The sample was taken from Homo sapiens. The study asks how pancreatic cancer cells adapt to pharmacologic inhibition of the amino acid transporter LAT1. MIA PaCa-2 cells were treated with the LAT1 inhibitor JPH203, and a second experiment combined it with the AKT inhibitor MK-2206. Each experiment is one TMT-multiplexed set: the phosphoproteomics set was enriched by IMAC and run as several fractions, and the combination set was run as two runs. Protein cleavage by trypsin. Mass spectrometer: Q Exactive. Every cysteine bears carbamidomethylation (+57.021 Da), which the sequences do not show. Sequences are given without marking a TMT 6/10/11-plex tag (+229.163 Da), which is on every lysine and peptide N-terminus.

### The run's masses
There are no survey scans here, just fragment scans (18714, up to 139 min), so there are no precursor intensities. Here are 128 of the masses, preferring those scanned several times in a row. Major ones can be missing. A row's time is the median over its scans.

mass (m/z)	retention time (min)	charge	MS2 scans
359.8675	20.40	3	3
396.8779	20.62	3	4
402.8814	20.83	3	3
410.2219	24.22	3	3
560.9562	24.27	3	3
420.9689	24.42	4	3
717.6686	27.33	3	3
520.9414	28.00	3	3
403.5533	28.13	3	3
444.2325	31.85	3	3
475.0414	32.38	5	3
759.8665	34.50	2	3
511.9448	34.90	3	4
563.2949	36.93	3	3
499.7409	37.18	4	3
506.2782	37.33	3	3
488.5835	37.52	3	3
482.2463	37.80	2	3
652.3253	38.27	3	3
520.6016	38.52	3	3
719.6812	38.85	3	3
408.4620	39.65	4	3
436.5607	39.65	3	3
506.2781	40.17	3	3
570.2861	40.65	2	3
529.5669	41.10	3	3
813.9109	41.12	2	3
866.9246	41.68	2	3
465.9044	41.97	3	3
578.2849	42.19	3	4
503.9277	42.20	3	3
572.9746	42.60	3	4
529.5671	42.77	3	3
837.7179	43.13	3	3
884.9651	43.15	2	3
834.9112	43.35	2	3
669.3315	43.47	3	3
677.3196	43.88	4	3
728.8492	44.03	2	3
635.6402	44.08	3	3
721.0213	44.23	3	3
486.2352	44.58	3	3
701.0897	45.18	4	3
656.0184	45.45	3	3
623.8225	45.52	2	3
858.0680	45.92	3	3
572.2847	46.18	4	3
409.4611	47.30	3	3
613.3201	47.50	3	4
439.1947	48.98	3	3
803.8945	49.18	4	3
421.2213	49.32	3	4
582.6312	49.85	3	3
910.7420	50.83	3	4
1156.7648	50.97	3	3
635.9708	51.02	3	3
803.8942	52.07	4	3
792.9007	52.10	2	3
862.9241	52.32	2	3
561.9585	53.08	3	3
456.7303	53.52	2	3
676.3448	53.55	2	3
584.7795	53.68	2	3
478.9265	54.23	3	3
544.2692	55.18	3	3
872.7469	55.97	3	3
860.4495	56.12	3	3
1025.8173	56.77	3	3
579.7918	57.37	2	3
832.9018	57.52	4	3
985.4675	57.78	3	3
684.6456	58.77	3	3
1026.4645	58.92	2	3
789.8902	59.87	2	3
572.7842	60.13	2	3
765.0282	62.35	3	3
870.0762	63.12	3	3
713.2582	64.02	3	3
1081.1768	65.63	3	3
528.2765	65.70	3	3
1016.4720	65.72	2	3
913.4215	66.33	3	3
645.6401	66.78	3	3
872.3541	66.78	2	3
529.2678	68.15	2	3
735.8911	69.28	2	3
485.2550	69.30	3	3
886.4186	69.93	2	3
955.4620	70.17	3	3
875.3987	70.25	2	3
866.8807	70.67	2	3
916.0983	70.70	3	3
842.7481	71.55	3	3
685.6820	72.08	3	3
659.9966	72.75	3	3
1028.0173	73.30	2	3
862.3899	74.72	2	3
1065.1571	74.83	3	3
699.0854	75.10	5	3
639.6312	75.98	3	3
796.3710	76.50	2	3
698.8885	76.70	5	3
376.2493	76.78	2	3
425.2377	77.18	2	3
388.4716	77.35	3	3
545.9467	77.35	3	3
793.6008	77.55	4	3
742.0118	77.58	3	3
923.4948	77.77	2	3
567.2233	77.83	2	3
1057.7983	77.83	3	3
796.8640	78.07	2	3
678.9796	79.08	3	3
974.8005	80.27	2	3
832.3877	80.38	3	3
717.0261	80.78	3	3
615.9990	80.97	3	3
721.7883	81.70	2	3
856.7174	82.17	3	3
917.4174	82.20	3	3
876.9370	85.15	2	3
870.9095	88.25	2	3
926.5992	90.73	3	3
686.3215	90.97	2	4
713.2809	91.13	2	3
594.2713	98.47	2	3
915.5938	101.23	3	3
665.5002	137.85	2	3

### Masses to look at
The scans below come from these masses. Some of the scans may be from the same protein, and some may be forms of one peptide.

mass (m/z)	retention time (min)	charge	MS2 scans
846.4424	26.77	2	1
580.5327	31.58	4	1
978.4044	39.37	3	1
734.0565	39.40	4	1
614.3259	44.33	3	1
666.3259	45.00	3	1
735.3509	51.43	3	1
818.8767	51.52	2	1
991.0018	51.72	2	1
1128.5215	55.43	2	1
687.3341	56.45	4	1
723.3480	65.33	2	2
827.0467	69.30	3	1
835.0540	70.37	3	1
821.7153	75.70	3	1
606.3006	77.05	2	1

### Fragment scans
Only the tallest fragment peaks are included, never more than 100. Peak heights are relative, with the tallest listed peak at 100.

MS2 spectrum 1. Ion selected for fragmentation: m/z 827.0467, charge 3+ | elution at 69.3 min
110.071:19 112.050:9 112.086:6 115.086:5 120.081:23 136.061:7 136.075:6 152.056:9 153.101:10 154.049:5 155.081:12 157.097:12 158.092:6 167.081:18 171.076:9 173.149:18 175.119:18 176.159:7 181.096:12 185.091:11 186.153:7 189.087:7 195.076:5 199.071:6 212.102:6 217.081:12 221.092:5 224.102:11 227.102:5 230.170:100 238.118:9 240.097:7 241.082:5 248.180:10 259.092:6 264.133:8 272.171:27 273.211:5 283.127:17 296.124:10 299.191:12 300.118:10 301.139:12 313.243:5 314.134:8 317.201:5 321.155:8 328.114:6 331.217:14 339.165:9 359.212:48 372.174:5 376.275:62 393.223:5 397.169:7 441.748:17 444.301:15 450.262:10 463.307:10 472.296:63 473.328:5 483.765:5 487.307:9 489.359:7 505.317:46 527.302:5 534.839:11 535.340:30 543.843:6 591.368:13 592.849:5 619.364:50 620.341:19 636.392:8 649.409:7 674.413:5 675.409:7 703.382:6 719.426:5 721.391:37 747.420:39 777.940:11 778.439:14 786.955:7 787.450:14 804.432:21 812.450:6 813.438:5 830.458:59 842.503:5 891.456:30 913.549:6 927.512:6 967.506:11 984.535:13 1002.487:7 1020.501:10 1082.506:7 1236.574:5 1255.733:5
Ion assignments:
| m/z | ion |
|---|---|
| 120.08 | imm(F) |
| 230.17 | whole tag |
| 296.12 | int. PSE-H2O |
| 314.13 | int. PSE |
| 331.22 | a1 |
| 339.17 | int. PGPS |
| 359.21 | b1 |
| 376.28 | y1 |
| 444.30 | a2 |
| 472.30 | b2 |
| 487.31 | y2-H2O |
| 505.32 | y2 |
| 591.37 | a3 |
| 619.36 | b3 |
| 620.34 | y3 |
| 703.38 | y4-H2O |
| 719.43 | a4 |
| 721.39 | y4 |
| 747.42 | b4 |
| 804.43 | y5-CH4SO |
| 830.46 | b5-H3PO4 |
| 891.46 | y6-CH4SO |
| 927.51 | b6-H3PO4 |
| 984.54 | b7-H3PO4 |
| 1020.50 | y7-CH4SO |
| 1082.51 | b7 |
| 1236.57 | y9-CH4SO |
Proposed sequence: ELFQT[Phospho]PGPSEESM[Oxidation]TDEK (confidence 98%)
From: Proliferation marker protein Ki-67 (MKI67, P46013)

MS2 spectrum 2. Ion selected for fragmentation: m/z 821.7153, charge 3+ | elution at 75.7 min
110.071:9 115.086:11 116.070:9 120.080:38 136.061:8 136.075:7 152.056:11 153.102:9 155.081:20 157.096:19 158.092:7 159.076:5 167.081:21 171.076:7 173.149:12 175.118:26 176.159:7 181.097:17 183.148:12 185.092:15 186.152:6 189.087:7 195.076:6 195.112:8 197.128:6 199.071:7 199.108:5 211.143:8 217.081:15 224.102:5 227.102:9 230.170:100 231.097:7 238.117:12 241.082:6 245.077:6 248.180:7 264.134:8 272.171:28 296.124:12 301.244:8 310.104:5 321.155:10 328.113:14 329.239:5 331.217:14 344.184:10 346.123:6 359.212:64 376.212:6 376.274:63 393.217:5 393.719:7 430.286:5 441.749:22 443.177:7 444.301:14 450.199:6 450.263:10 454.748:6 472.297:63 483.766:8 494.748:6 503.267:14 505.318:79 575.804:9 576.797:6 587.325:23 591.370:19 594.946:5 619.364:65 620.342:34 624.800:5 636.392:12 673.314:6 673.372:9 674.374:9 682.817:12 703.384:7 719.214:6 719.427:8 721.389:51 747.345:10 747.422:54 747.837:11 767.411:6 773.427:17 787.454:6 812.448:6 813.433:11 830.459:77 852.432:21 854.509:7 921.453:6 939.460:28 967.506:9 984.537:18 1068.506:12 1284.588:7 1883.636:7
Relative to scan 1, the neutral mass is about 15.99 Da lighter. The peaks in common include that scan's b1, b2, b3, b4, y1, y2, y3 and y4.
Ion assignments:
| m/z | ion |
|---|---|
| 120.08 | imm(F) |
| 155.08 | int. PG |
| 157.10 | int. PS-CO |
| 167.08 | int. PS-H2O |
| 185.09 | int. PS |
| 189.09 | int. SE-CO |
| 199.07 | int. SE-H2O |
| 217.08 | int. SE |
| 230.17 | whole tag |
| 245.08 | int. DE |
| 328.11 | int. SEE-H2O |
| 331.22 | a1 |
| 346.12 | int. SEE |
| 359.21 | b1 |
| 376.27 | y1 |
| 443.18 | int. PSEE |
| 444.30 | a2 |
| 472.30 | b2 |
| 505.32 | y2 |
| 591.37 | a3 |
| 619.36 | b3 |
| 620.34 | y3 |
| 703.38 | y4-H2O |
| 719.43 | a4 |
| 721.39 | y4 |
| 747.42 | b4 |
| 830.46 | b5-H3PO4 |
| 852.43 | y5 |
| 921.45 | y6-H2O |
| 939.46 | y6 |
| 984.54 | b7-H3PO4 |
| 1068.51 | y7 |
| 1284.59 | y9 |
Proposed sequence: ELFQT[Phospho]PGPSEESMTDEK (confidence 98%)
From: Proliferation marker protein Ki-67 (MKI67, P46013)

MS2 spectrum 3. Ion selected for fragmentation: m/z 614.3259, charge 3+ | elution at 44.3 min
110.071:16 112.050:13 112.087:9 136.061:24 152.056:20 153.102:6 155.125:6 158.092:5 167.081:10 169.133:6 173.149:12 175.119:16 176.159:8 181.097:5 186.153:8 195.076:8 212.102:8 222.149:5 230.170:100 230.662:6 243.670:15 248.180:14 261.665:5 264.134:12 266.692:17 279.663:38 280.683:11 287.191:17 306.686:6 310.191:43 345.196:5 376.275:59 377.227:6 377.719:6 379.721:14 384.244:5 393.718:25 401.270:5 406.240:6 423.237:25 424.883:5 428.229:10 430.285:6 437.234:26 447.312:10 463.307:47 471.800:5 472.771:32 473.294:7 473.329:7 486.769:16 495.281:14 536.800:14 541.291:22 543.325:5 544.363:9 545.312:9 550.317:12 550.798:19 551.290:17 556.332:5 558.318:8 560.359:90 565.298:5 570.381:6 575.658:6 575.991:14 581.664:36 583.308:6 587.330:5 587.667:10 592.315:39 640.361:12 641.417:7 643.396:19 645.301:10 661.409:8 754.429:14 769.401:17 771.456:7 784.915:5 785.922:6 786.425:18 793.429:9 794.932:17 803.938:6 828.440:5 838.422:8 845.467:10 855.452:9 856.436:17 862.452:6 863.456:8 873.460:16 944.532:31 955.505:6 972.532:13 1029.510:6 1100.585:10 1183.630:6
Ion assignments:
| m/z | ion |
|---|---|
| 112.09 | imm(R-NH3) |
| 222.15 | b2++ |
| 230.17 | whole tag |
| 279.66 | b3++ |
| 280.68 | y3++ |
| 287.19 | b1 |
| 376.28 | y1 |
| 393.72 | b5++ |
| 428.23 | b6-H2O++ |
| 437.23 | b6++ |
| 463.31 | y2 |
| 486.77 | b7++ |
| 541.29 | b3-NH3 |
| 550.80 | b8++ |
| 558.32 | b3 |
| 560.36 | y3 |
| 581.66 | precursor-H3PO4+++ |
| 592.32 | b9-H3PO4++ |
| 640.36 | b4-NH3 |
| 643.40 | y4-H3PO4 |
| 769.40 | b5-NH3 |
| 771.46 | y5-H3PO4 |
| 786.43 | b5 |
| 845.47 | a6 |
| 855.45 | b6-H2O |
| 856.44 | b6-NH3 |
| 873.46 | b6 |
| 944.53 | a7 |
| 955.51 | b7-NH3 |
| 972.53 | b7 |
| 1100.59 | b8 |
| 1183.63 | b9-H3PO4 |
Proposed sequence: GRDVESVQT[Phospho]PSK (confidence 99%)
From: Proliferation marker protein Ki-67 (MKI67, P46013)

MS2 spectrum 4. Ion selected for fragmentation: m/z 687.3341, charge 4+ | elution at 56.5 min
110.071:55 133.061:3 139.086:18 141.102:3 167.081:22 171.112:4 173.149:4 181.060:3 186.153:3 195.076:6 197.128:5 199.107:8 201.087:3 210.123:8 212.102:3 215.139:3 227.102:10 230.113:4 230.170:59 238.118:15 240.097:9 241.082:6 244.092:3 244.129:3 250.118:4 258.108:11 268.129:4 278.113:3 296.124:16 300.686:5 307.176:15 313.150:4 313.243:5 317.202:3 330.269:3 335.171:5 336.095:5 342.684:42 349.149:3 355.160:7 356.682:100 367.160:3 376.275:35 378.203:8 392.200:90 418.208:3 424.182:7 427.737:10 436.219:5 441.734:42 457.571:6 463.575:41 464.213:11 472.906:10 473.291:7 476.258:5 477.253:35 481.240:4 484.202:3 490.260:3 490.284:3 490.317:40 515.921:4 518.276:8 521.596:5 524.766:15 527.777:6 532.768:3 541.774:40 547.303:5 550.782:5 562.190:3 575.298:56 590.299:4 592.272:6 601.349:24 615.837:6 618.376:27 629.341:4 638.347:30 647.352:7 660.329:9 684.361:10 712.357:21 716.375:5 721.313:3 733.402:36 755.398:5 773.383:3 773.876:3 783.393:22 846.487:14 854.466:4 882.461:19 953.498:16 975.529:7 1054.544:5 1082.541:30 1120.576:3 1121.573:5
Ion assignments:
| m/z | ion |
|---|---|
| 110.07 | imm(H) |
| 171.11 | int. AV |
| 199.11 | int. EP-CO |
| 201.09 | int. AE |
| 227.10 | int. EP |
| 230.11 | int. EQ-CO |
| 230.17 | whole tag |
| 240.10 | int. EQ-H2O |
| 244.09 | int. DQ |
| 258.11 | int. EQ |
| 317.20 | b1 |
| 336.10 | int. PAS[Phospho] |
| 355.16 | int. PEQ |
| 356.68 | b6++ |
| 376.28 | y1 |
| 392.20 | b7++ |
| 441.73 | b8++ |
| 473.29 | y2-NH3 |
| 477.25 | b9++ |
| 484.20 | int. PEQE |
| 490.28 | a4 |
| 490.32 | y2 |
| 518.28 | b4 |
| 532.77 | b10-H2O++ |
| 541.77 | b10++ |
| 547.30 | a5 |
| 562.19 | int. PAS[Phospho]PE |
| 575.30 | b5 |
| 590.30 | b11++ |
| 601.35 | y3-NH3 |
| 618.38 | y3 |
| 660.33 | b13-H3PO4++ |
| 684.36 | a6 |
| 712.36 | b6 |
| 716.38 | y4-NH3 |
| 733.40 | y4 |
| 755.40 | a7 |
| 773.38 | b15-H3PO4++ |
| 783.39 | b7 |
| 846.49 | y5 |
| 854.47 | a8 |
| 882.46 | b8 |
| 953.50 | b9 |
| 975.53 | y6 |
| 1054.54 | a10 |
| 1082.54 | b10 |
Proposed sequence: SGGSGHAVAEPAS[Phospho]PEQELDQNK (confidence 99%)
From: Proliferation marker protein Ki-67 (MKI67, P46013)

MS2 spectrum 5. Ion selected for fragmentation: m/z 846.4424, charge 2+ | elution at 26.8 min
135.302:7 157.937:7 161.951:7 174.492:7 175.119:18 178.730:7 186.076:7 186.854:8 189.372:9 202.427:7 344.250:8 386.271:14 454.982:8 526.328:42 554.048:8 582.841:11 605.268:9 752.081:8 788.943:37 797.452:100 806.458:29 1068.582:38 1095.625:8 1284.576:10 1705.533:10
Ion assignments: none made
Proposed sequence: unknown

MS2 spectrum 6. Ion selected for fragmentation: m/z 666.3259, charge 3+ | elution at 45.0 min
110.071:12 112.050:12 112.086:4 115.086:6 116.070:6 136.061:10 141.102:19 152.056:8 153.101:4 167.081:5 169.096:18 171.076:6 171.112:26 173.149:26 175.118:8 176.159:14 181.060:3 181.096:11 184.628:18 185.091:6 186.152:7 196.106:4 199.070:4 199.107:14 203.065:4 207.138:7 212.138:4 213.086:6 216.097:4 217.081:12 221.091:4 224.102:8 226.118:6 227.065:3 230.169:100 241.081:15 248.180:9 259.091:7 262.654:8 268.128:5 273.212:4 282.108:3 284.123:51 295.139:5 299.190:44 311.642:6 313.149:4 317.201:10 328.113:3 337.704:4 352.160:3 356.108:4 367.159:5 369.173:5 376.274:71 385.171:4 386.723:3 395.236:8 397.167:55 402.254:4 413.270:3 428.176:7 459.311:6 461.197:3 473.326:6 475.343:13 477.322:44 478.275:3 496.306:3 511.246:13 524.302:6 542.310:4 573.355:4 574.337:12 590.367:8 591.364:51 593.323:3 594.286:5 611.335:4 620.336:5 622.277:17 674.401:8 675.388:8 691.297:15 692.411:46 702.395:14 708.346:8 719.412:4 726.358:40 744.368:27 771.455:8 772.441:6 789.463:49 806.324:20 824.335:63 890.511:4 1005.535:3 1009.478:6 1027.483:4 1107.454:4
Ion assignments:
| m/z | ion |
|---|---|
| 141.10 | int. PA-CO |
| 169.10 | int. PA |
| 171.11 | int. TP-CO |
| 181.10 | int. TP-H2O |
| 185.09 | int. DP-CO |
| 199.07 | int. DT-H2O |
| 199.11 | int. TP |
| 203.07 | int. SD |
| 213.09 | int. DP |
| 216.10 | int. QS |
| 217.08 | int. DT |
| 226.12 | int. PQ |
| 230.17 | whole tag |
| 284.12 | int. DPA |
| 295.14 | int. PQS-H2O |
| 313.15 | int. PQS |
| 337.70 | y4-H2O++ |
| 369.17 | a1 |
| 376.27 | y1 |
| 385.17 | int. PADT |
| 386.72 | y5-NH3++ |
| 395.24 | y5++ |
| 397.17 | b1 |
| 428.18 | int. PQSD |
| 459.31 | y2-H2O |
| 477.32 | y2 |
| 524.30 | b3-H3PO4 |
| 573.36 | y3-H2O |
| 574.34 | y3-NH3 |
| 591.36 | y3 |
| 594.29 | a3 |
| 611.34 | b4-H3PO4 |
| 622.28 | b3 |
| 674.40 | y4-H2O |
| 675.39 | y4-NH3 |
| 691.30 | b4-H2O |
| 692.41 | y4 |
| 726.36 | b5-H3PO4 |
| 771.46 | y5-H2O |
| 772.44 | y5-NH3 |
| 789.46 | y5 |
| 806.32 | b5-H2O |
| 824.34 | b5 |
| 890.51 | y6 |
| 1005.54 | y7 |
| 1009.48 | b8-H3PO4 |
| 1107.45 | b8 |
Proposed sequence: S[Phospho]PQSDPADTPTNTK (confidence 99%)
From: Proliferation marker protein Ki-67 (MKI67, P46013)

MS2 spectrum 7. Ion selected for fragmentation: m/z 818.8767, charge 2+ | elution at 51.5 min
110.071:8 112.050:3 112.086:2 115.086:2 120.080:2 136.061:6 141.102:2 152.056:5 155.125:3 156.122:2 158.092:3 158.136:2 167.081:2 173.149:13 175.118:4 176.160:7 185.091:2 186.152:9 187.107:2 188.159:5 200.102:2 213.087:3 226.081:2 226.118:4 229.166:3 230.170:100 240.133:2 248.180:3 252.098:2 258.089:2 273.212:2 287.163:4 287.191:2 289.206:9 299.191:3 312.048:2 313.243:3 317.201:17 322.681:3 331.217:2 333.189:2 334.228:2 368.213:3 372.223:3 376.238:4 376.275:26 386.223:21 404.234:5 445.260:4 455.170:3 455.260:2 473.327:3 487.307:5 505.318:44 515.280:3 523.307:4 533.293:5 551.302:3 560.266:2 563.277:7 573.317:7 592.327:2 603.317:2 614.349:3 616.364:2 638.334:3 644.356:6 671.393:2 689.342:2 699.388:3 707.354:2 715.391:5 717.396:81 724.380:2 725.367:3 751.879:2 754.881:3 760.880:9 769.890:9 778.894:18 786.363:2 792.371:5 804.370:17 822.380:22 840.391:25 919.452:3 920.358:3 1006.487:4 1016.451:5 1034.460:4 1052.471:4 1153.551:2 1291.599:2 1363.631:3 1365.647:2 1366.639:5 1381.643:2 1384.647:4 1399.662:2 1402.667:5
Ion assignments:
| m/z | ion |
|---|---|
| 120.08 | imm(F) |
| 185.09 | int. DP-CO |
| 213.09 | int. DP |
| 230.17 | whole tag |
| 289.21 | a1 |
| 317.20 | b1 |
| 376.24 | a2 |
| 376.28 | y1 |
| 386.22 | b2-H2O |
| 404.23 | b2 |
| 487.31 | y2-H2O |
| 505.32 | y2 |
| 523.31 | a3 |
| 533.29 | b3-H2O |
| 551.30 | b3 |
| 603.32 | y3-NH3 |
| 638.33 | b4 |
| 699.39 | y4-H2O |
| 707.35 | b5-H3PO4 |
| 717.40 | y4 |
| 769.89 | precursor-H3PO4++ |
| 822.38 | b6-H3PO4 |
| 920.36 | b6 |
| 1034.46 | b8-H3PO4 |
Proposed sequence: SSFSS[Phospho]DPDEK (confidence 45%); else SS[Phospho]FSSDPDEK (confidence 30%); else SSFS[Phospho]SDPDEK (confidence 20%)
Localization is not certain.
From: Proliferation marker protein Ki-67 (MKI67, P46013)

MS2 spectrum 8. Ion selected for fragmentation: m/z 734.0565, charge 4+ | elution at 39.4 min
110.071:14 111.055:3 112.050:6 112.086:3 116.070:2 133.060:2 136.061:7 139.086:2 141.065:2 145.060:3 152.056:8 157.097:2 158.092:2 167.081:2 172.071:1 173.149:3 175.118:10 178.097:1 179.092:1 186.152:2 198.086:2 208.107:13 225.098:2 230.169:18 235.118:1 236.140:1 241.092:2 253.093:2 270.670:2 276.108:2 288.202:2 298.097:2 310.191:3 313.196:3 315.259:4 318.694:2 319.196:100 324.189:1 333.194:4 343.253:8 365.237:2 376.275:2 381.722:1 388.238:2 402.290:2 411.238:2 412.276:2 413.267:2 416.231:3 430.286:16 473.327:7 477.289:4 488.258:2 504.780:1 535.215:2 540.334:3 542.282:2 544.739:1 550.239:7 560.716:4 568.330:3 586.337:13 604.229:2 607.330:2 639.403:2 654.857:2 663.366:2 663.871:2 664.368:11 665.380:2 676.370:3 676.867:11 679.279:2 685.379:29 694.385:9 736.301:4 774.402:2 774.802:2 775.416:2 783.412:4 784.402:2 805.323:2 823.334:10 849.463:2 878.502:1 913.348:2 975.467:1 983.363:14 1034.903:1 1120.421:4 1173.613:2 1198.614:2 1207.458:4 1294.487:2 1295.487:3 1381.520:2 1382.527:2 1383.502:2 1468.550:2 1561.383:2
Ion assignments:
| m/z | ion |
|---|---|
| 110.07 | imm(H) |
| 112.09 | imm(R-NH3) |
| 158.09 | y1-NH3 |
| 172.07 | int. GGG |
| 175.12 | y1 |
| 230.17 | whole tag |
| 315.26 | a1 |
| 343.25 | b1 |
| 402.29 | a2 |
| 412.28 | b2-H2O |
| 430.29 | b2 |
| 550.24 | y4 |
| 560.72 | y9++ |
| 586.34 | b4-H3PO4 |
| 604.23 | y10++ |
| 679.28 | y5 |
| 736.30 | y6 |
| 805.32 | y7-H2O |
| 823.33 | y7 |
| 983.36 | y8 |
| 1120.42 | y9 |
| 1207.46 | y10 |
| 1294.49 | y11 |
| 1381.52 | y12 |
| 1382.53 | y12 13C |
| 1468.55 | y13 |
Proposed sequence: LSSS[Phospho]PPSGSGGGGGASSSSHCSGESQCR (confidence 70%); else LSS[Phospho]SPPSGSGGGGGASSSSHCSGESQCR (confidence 15%); else LSSSPPSGS[Phospho]GGGGGASSSSHCSGESQCR (confidence 5%); else LSSSPPS[Phospho]GSGGGGGASSSSHCSGESQCR (confidence 5%)
Localization is not certain.
From: Nuclear protein AMMECR1 (AMMECR1, Q9Y4X0)

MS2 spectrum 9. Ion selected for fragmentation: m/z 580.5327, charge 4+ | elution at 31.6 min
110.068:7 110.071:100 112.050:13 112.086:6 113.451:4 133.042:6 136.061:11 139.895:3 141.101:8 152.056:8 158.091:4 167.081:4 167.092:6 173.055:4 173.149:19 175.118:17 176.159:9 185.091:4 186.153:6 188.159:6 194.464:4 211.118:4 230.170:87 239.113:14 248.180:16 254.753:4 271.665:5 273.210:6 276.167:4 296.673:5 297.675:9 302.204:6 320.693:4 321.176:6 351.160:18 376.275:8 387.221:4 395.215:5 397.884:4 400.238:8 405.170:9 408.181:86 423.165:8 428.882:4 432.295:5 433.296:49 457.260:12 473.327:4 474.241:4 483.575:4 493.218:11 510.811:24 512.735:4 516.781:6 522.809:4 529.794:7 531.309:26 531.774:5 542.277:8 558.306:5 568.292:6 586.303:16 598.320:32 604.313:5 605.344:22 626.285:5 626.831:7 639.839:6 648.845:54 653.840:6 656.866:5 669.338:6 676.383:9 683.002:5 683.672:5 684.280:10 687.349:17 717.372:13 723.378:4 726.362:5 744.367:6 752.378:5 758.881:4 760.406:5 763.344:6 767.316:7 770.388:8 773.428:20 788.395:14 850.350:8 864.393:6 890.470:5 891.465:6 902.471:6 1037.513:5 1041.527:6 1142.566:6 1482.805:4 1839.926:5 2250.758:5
Ion assignments:
| m/z | ion |
|---|---|
| 110.07 | imm(H) |
| 112.09 | imm(R-NH3) |
| 230.17 | whole tag |
| 376.28 | y1 |
| 387.22 | y6++ |
| 395.22 | int. THR |
| 400.24 | b2-H3PO4 |
| 433.30 | y2 |
| 457.26 | b3-H3PO4 |
| 529.79 | y8++ |
| 586.30 | b4-H3PO4 |
| 598.32 | y9++ |
| 605.34 | y4 |
| 639.84 | y10-H2O++ |
| 648.85 | y10++ |
| 676.38 | y5 |
| 684.28 | b4 |
| 687.35 | b5-H3PO4 |
| 717.37 | y11++ |
| 767.32 | b5-H2O |
| 773.43 | y6 |
| 788.40 | b6-H3PO4 |
| 902.47 | y7 |
Proposed sequence: TS[Phospho]GETTHTHREPAGDGK (confidence 50%); else T[Phospho]SGETTHTHREPAGDGK (confidence 50%)
Localization is not certain.
From: Proliferation marker protein Ki-67 (MKI67, P46013)

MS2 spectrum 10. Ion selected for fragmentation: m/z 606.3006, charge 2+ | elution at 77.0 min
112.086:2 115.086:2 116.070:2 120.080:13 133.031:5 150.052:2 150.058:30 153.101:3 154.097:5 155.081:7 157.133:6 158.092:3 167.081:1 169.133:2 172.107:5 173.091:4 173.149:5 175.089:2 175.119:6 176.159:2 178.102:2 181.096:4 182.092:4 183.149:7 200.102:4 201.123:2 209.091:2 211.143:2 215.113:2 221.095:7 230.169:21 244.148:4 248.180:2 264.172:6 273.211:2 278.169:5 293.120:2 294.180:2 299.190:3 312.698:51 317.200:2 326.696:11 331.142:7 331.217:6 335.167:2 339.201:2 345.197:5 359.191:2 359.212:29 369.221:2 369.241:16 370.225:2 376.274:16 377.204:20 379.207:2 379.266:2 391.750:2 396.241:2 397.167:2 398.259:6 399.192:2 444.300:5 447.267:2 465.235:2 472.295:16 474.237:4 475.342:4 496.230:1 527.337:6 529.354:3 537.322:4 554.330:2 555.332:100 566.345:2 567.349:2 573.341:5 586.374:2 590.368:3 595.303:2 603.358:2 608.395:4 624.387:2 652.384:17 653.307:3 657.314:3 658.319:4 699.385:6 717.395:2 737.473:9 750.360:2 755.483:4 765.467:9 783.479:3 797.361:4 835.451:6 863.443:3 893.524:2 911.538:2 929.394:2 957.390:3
Ion assignments:
| m/z | ion |
|---|---|
| 150.06 | y1 |
| 221.10 | y2 |
| 230.17 | whole tag |
| 331.14 | y3-H2O |
| 331.22 | a1 |
| 339.20 | int. PLQ |
| 359.21 | b1 |
| 444.30 | a2 |
| 472.30 | b2 |
| 555.33 | b3-H3PO4 |
| 652.38 | b4-H3PO4 |
| 653.31 | b3 |
| 750.36 | b4 |
| 765.47 | b5-H3PO4 |
| 835.45 | a5 |
| 863.44 | b5 |
| 893.52 | b6-H3PO4 |
Proposed sequence: ELT[Phospho]PLQAM (confidence 99%)
From: WW domain-binding protein 11 (WBP11, Q9Y2W2)

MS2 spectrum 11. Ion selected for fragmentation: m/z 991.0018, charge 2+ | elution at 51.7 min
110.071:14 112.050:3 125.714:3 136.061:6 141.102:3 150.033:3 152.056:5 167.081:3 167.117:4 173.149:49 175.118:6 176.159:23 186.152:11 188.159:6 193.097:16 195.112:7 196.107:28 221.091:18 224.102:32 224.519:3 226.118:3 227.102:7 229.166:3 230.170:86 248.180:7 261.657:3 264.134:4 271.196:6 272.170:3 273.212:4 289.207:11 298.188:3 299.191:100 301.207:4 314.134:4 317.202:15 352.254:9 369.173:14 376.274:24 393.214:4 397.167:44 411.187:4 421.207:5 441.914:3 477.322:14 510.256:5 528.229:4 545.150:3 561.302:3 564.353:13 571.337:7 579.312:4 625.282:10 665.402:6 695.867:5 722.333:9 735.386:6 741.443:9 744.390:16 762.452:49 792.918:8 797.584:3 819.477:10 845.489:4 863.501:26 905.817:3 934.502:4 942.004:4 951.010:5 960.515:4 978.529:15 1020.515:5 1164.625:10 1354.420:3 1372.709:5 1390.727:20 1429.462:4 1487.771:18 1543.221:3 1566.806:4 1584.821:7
Ion assignments:
| m/z | ion |
|---|---|
| 230.17 | whole tag |
| 314.13 | int. PES |
| 369.17 | a1 |
| 376.27 | y1 |
| 397.17 | b1 |
| 411.19 | int. PPES |
| 421.21 | int. PPPE |
| 477.32 | y2 |
| 510.26 | int. PPESV |
| 528.23 | int. PESVD |
| 564.35 | y3 |
| 625.28 | int. PPESVD |
| 665.40 | y4 |
| 695.87 | y11++ |
| 735.39 | y12-H2O++ |
| 744.39 | y12++ |
| 762.45 | y5 |
| 792.92 | y13++ |
| 845.49 | y6-H2O |
| 863.50 | y6 |
| 942.00 | precursor-H3PO4++ |
| 960.52 | y7-H2O |
| 978.53 | y7 |
| 1020.52 | b8-H3PO4 |
| 1164.63 | y9 |
| 1372.71 | y11-H2O |
| 1390.73 | y11 |
| 1487.77 | y12 |
| 1566.81 | y13-H2O |
| 1584.82 | y13 |
Proposed sequence: S[Phospho]PPPESVDTPTSTK (confidence 99%)
From: Proliferation marker protein Ki-67 (MKI67, P46013)

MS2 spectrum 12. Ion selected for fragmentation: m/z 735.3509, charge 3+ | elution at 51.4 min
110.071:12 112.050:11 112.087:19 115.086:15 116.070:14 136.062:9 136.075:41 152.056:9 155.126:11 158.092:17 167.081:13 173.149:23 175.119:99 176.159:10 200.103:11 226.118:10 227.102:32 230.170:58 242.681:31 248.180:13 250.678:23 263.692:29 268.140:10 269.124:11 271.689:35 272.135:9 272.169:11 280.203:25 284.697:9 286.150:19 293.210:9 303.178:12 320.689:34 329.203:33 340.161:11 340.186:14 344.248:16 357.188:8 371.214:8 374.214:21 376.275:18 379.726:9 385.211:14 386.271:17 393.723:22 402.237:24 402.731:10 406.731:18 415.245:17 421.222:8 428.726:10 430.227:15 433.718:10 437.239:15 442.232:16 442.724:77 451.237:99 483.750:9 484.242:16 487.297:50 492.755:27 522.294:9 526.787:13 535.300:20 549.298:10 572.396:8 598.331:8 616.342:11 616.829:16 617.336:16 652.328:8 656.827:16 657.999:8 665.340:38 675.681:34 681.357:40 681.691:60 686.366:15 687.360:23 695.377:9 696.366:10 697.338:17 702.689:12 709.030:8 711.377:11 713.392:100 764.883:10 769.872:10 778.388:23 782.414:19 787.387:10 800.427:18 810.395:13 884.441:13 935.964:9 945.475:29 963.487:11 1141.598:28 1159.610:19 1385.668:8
Ion assignments:
| m/z | ion |
|---|---|
| 112.09 | imm(R-NH3) |
| 136.08 | imm(Y) |
| 158.09 | y1-NH3 |
| 175.12 | y1 |
| 200.10 | int. AQ |
| 227.10 | int. PE |
| 230.17 | whole tag |
| 271.69 | b2++ |
| 272.14 | int. RD |
| 286.15 | y2-NH3 |
| 303.18 | y2 |
| 320.69 | b3-NH3++ |
| 329.20 | b3++ |
| 340.19 | int. PEL |
| 357.19 | y3-NH3 |
| 374.21 | y3 |
| 385.21 | b4-NH3++ |
| 386.27 | b1 |
| 393.72 | b4++ |
| 442.23 | b5-H2O++ |
| 442.72 | b5-NH3++ |
| 451.24 | b5++ |
| 487.30 | y4 |
| 598.33 | y5-H2O |
| 616.34 | y5 |
| 695.38 | y6-H2O |
| 696.37 | y6-NH3 |
| 697.34 | b9-H3PO4++ |
| 702.69 | precursor-H3PO4+++ |
| 713.39 | y6 |
| 782.41 | y7-H3PO4 |
| 884.44 | b5-NH3 |
| 945.48 | y8-H3PO4 |
Proposed sequence: RRDEDM[Oxidation]LYS[Phospho]PELAQR (confidence 99%)
From: WW domain-binding protein 11 (WBP11, Q9Y2W2)

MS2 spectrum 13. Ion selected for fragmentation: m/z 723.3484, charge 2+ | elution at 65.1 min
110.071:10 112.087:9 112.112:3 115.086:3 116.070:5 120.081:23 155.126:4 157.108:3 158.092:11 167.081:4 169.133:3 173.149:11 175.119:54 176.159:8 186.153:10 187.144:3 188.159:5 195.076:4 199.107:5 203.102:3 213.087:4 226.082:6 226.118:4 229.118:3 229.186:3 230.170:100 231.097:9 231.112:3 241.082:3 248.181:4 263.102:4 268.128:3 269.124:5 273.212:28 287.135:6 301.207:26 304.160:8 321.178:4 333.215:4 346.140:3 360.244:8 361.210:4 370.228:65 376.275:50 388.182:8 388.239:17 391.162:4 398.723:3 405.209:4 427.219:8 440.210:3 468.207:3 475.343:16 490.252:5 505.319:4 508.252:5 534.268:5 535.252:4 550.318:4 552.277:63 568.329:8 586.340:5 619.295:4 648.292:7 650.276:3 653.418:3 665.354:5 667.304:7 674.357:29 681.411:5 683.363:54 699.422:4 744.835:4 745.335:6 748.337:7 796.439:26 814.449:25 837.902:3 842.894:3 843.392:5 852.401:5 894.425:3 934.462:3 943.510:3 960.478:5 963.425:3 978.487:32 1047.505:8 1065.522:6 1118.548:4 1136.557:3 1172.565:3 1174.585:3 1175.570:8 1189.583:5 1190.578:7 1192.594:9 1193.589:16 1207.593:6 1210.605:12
Ion assignments:
| m/z | ion |
|---|---|
| 112.09 | imm(R-NH3) |
| 120.08 | imm(F) |
| 157.11 | y1-H2O |
| 158.09 | y1-NH3 |
| 175.12 | y1 |
| 199.11 | int. PT |
| 203.10 | int. TE-CO |
| 213.09 | int. TE-H2O |
| 229.12 | int. LD |
| 230.17 | whole tag |
| 231.10 | int. TE |
| 263.10 | int. DF |
| 273.21 | a1 |
| 287.14 | y2-NH3 |
| 301.21 | b1 |
| 304.16 | y2 |
| 370.23 | b2-H3PO4 |
| 388.18 | y3-NH3 |
| 405.21 | y3 |
| 427.22 | int. PTLD |
| 440.21 | a2 |
| 468.21 | b2 |
| 534.27 | y4-H2O |
| 535.25 | y4-NH3 |
| 552.28 | y4 |
| 568.33 | b4-H3PO4 |
| 648.29 | b4-H2O |
| 650.28 | y5-NH3 |
| 667.30 | y5 |
| 674.36 | precursor-H3PO4++ |
| 681.41 | b5-H3PO4 |
| 796.44 | b6-H3PO4 |
| 943.51 | b7-H3PO4 |
| 960.48 | y8-H2O |
| 978.49 | y8 |
| 1047.51 | y9-H3PO4 |
Proposed sequence: AS[Phospho]PTLDFTER (confidence 99%)
From: Synaptojanin-1 (SYNJ1, O43426)

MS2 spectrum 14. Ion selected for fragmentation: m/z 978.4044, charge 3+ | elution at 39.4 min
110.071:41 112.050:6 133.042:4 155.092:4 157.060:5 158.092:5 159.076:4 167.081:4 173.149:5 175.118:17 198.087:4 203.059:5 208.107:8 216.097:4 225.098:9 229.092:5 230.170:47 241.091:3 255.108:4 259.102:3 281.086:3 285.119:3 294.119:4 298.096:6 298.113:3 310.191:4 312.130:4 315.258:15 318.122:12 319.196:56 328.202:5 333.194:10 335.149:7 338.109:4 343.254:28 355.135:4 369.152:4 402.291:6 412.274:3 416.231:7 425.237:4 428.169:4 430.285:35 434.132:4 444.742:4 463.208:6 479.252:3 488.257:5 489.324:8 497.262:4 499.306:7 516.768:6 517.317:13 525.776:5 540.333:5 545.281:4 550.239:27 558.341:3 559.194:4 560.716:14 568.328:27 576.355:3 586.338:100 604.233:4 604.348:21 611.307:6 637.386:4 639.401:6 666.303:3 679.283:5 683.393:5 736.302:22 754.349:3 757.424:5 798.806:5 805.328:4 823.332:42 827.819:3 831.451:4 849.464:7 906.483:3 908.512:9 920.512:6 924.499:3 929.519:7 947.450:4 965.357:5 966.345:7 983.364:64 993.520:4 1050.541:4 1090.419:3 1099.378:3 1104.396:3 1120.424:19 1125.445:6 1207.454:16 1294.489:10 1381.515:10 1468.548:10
Ion assignments:
| m/z | ion |
|---|---|
| 110.07 | imm(H) |
| 133.04 | imm(C(cam)) |
| 158.09 | y1-NH3 |
| 159.08 | int. AS |
| 175.12 | y1 |
| 198.09 | int. SQ-H2O |
| 216.10 | int. SQ |
| 225.10 | int. SH |
| 229.09 | int. GGGG |
| 230.17 | whole tag |
| 259.10 | int. GSGG |
| 294.12 | int. SSH-H2O |
| 298.10 | int. HC |
| 312.13 | int. SSH |
| 315.26 | a1 |
| 318.12 | y2-NH3 |
| 335.15 | y2 |
| 343.25 | b1 |
| 402.29 | a2 |
| 412.27 | b2-H2O |
| 430.29 | b2 |
| 434.13 | int. CSGE |
| 463.21 | y3 |
| 489.32 | a3 |
| 499.31 | b3-H2O |
| 517.32 | b3 |
| 550.24 | y4 |
| 560.72 | y9++ |
| 586.34 | b4-H3PO4 |
| 604.23 | y10++ |
| 666.30 | b4-H2O |
| 679.28 | y5 |
| 683.39 | b5-H3PO4 |
| 736.30 | y6 |
| 798.81 | y15++ |
| 805.33 | y7-H2O |
| 823.33 | y7 |
| 924.50 | b8-H3PO4 |
| 947.45 | b7-H2O |
| 965.36 | y8-H2O |
| 966.35 | y8-NH3 |
| 983.36 | y8 |
| 1120.42 | y9 |
| 1125.45 | y24++ |
| 1207.45 | y10 |
| 1294.49 | y11 |
| 1381.52 | y12 |
| 1468.55 | y13 |
Proposed sequence: LSSS[Phospho]PPSGSGGGGGASSSSHCSGESQCR (confidence 85%); else LSSSPPS[Phospho]GSGGGGGASSSSHCSGESQCR (confidence 5%)
Localization is not certain.
From: Nuclear protein AMMECR1 (AMMECR1, Q9Y4X0)

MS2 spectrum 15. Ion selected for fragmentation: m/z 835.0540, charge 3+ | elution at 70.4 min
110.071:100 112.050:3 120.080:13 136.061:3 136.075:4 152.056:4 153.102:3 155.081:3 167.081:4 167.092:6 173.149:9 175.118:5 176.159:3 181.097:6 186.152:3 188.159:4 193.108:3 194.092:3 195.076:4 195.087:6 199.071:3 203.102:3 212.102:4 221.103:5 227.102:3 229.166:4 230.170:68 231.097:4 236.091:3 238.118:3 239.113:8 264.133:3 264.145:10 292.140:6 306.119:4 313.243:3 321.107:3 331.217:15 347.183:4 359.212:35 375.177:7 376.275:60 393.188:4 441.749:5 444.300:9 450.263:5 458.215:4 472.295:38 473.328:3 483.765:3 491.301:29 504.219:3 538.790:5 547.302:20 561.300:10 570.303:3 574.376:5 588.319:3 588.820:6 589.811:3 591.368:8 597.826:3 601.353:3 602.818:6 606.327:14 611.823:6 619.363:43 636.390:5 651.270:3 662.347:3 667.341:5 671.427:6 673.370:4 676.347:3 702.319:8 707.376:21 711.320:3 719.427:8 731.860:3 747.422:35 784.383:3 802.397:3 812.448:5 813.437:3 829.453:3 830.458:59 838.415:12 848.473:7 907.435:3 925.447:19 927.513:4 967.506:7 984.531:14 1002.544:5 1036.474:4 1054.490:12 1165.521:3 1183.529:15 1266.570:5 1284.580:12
Ion assignments:
| m/z | ion |
|---|---|
| 110.07 | imm(H) |
| 120.08 | imm(F) |
| 155.08 | int. PG |
| 167.09 | int. GH-CO |
| 195.09 | int. GH |
| 203.10 | int. TE-CO |
| 221.10 | int. HT-H2O |
| 230.17 | whole tag |
| 231.10 | int. TE |
| 239.11 | int. HT |
| 292.14 | int. PGH |
| 331.22 | a1 |
| 359.21 | b1 |
| 376.28 | y1 |
| 393.19 | int. PGHT |
| 444.30 | a2 |
| 472.30 | b2 |
| 491.30 | y2 |
| 561.30 | b8-H3PO4++ |
| 588.32 | y3-H2O |
| 591.37 | a3 |
| 601.35 | b3-H2O |
| 606.33 | y3 |
| 611.82 | b9-H3PO4++ |
| 619.36 | b3 |
| 651.27 | int. PGHTEE |
| 676.35 | b10-H3PO4++ |
| 702.32 | y10-H2O++ |
| 707.38 | y4 |
| 711.32 | y10++ |
| 719.43 | a4 |
| 747.42 | b4 |
| 784.38 | b12-H3PO4++ |
| 802.40 | precursor-H3PO4+++ |
| 830.46 | b5-H3PO4 |
| 838.42 | y5 |
| 907.44 | y6-H2O |
| 925.45 | y6 |
| 927.51 | b6-H3PO4 |
| 984.53 | b7-H3PO4 |
| 1036.47 | y7-H2O |
| 1054.49 | y7 |
| 1165.52 | y8-H2O |
| 1183.53 | y8 |
| 1266.57 | y9-H2O |
| 1284.58 | y9 |
Proposed sequence: ELFQT[Phospho]PGHTEESMTDDK (confidence 55%); else ELFQTPGHT[Phospho]EESMTDDK (confidence 40%)
Localization is not certain.
From: Proliferation marker protein Ki-67 (MKI67, P46013)

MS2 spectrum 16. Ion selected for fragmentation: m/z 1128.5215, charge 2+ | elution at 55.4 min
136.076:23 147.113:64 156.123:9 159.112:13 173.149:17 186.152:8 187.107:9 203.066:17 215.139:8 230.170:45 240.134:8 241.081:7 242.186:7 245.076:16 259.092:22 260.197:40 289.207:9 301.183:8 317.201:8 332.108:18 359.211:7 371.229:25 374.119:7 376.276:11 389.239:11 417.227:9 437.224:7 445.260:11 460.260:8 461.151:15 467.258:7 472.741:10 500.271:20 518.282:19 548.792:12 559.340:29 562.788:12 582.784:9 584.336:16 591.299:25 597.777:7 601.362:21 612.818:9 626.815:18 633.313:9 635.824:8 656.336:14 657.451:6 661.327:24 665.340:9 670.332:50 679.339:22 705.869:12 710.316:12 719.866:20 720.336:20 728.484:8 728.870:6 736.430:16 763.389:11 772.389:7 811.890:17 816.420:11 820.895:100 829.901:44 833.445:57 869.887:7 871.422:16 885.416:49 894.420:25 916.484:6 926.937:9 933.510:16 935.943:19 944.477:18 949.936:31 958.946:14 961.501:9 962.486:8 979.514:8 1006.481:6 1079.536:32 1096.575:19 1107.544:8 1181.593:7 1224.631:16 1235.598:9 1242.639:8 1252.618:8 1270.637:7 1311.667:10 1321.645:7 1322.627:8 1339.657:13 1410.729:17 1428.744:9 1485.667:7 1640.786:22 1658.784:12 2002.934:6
Ion assignments: none made
Proposed sequence: no peptide assigned

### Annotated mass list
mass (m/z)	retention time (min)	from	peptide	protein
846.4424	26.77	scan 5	unlabelled	-
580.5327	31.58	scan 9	TS[Phospho]GETTHTHREPAGDGK (site uncertain)	MKI67
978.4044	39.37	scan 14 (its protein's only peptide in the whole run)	LSSS[Phospho]PPSGSGGGGGASSSSHCSGESQCR (site uncertain)	AMMECR1 (rests on one peptide)
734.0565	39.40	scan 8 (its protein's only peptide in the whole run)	LSSS[Phospho]PPSGSGGGGGASSSSHCSGESQCR (site uncertain)	AMMECR1 (rests on one peptide)
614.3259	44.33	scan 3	GRDVESVQT[Phospho]PSK	MKI67
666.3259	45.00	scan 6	S[Phospho]PQSDPADTPTNTK	MKI67
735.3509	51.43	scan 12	RRDEDM[Oxidation]LYS[Phospho]PELAQR	WBP11
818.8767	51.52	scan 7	SSFSS[Phospho]DPDEK (site uncertain)	MKI67
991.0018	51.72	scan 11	S[Phospho]PPPESVDTPTSTK	MKI67
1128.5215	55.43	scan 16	unlabelled	-
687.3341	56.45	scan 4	SGGSGHAVAEPAS[Phospho]PEQELDQNK	MKI67
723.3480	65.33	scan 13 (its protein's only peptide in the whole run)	AS[Phospho]PTLDFTER	SYNJ1 (rests on one peptide)
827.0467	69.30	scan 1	ELFQT[Phospho]PGPSEESM[Oxidation]TDEK	MKI67
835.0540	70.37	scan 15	ELFQT[Phospho]PGHTEESMTDDK (site uncertain)	MKI67
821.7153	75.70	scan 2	ELFQT[Phospho]PGPSEESMTDEK	MKI67
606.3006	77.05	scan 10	ELT[Phospho]PLQAM	WBP11

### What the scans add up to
- Scans 1, 2, 3, 4, 6, 7, 9, 11 and 15: 8 peptides of Proliferation marker protein Ki-67 (MKI67, P46013). These scans cover residues 127-136, 296-317, 320-331, 1047-1063, 1107-1123, 1131-1144, 1861-1874 and 1959-1975 of its 3256 residues.
- Scans 10 and 12: 2 peptides of WW domain-binding protein 11 (WBP11, Q9Y2W2). These scans cover residues 229-243 and 326-333 of its 641 residues.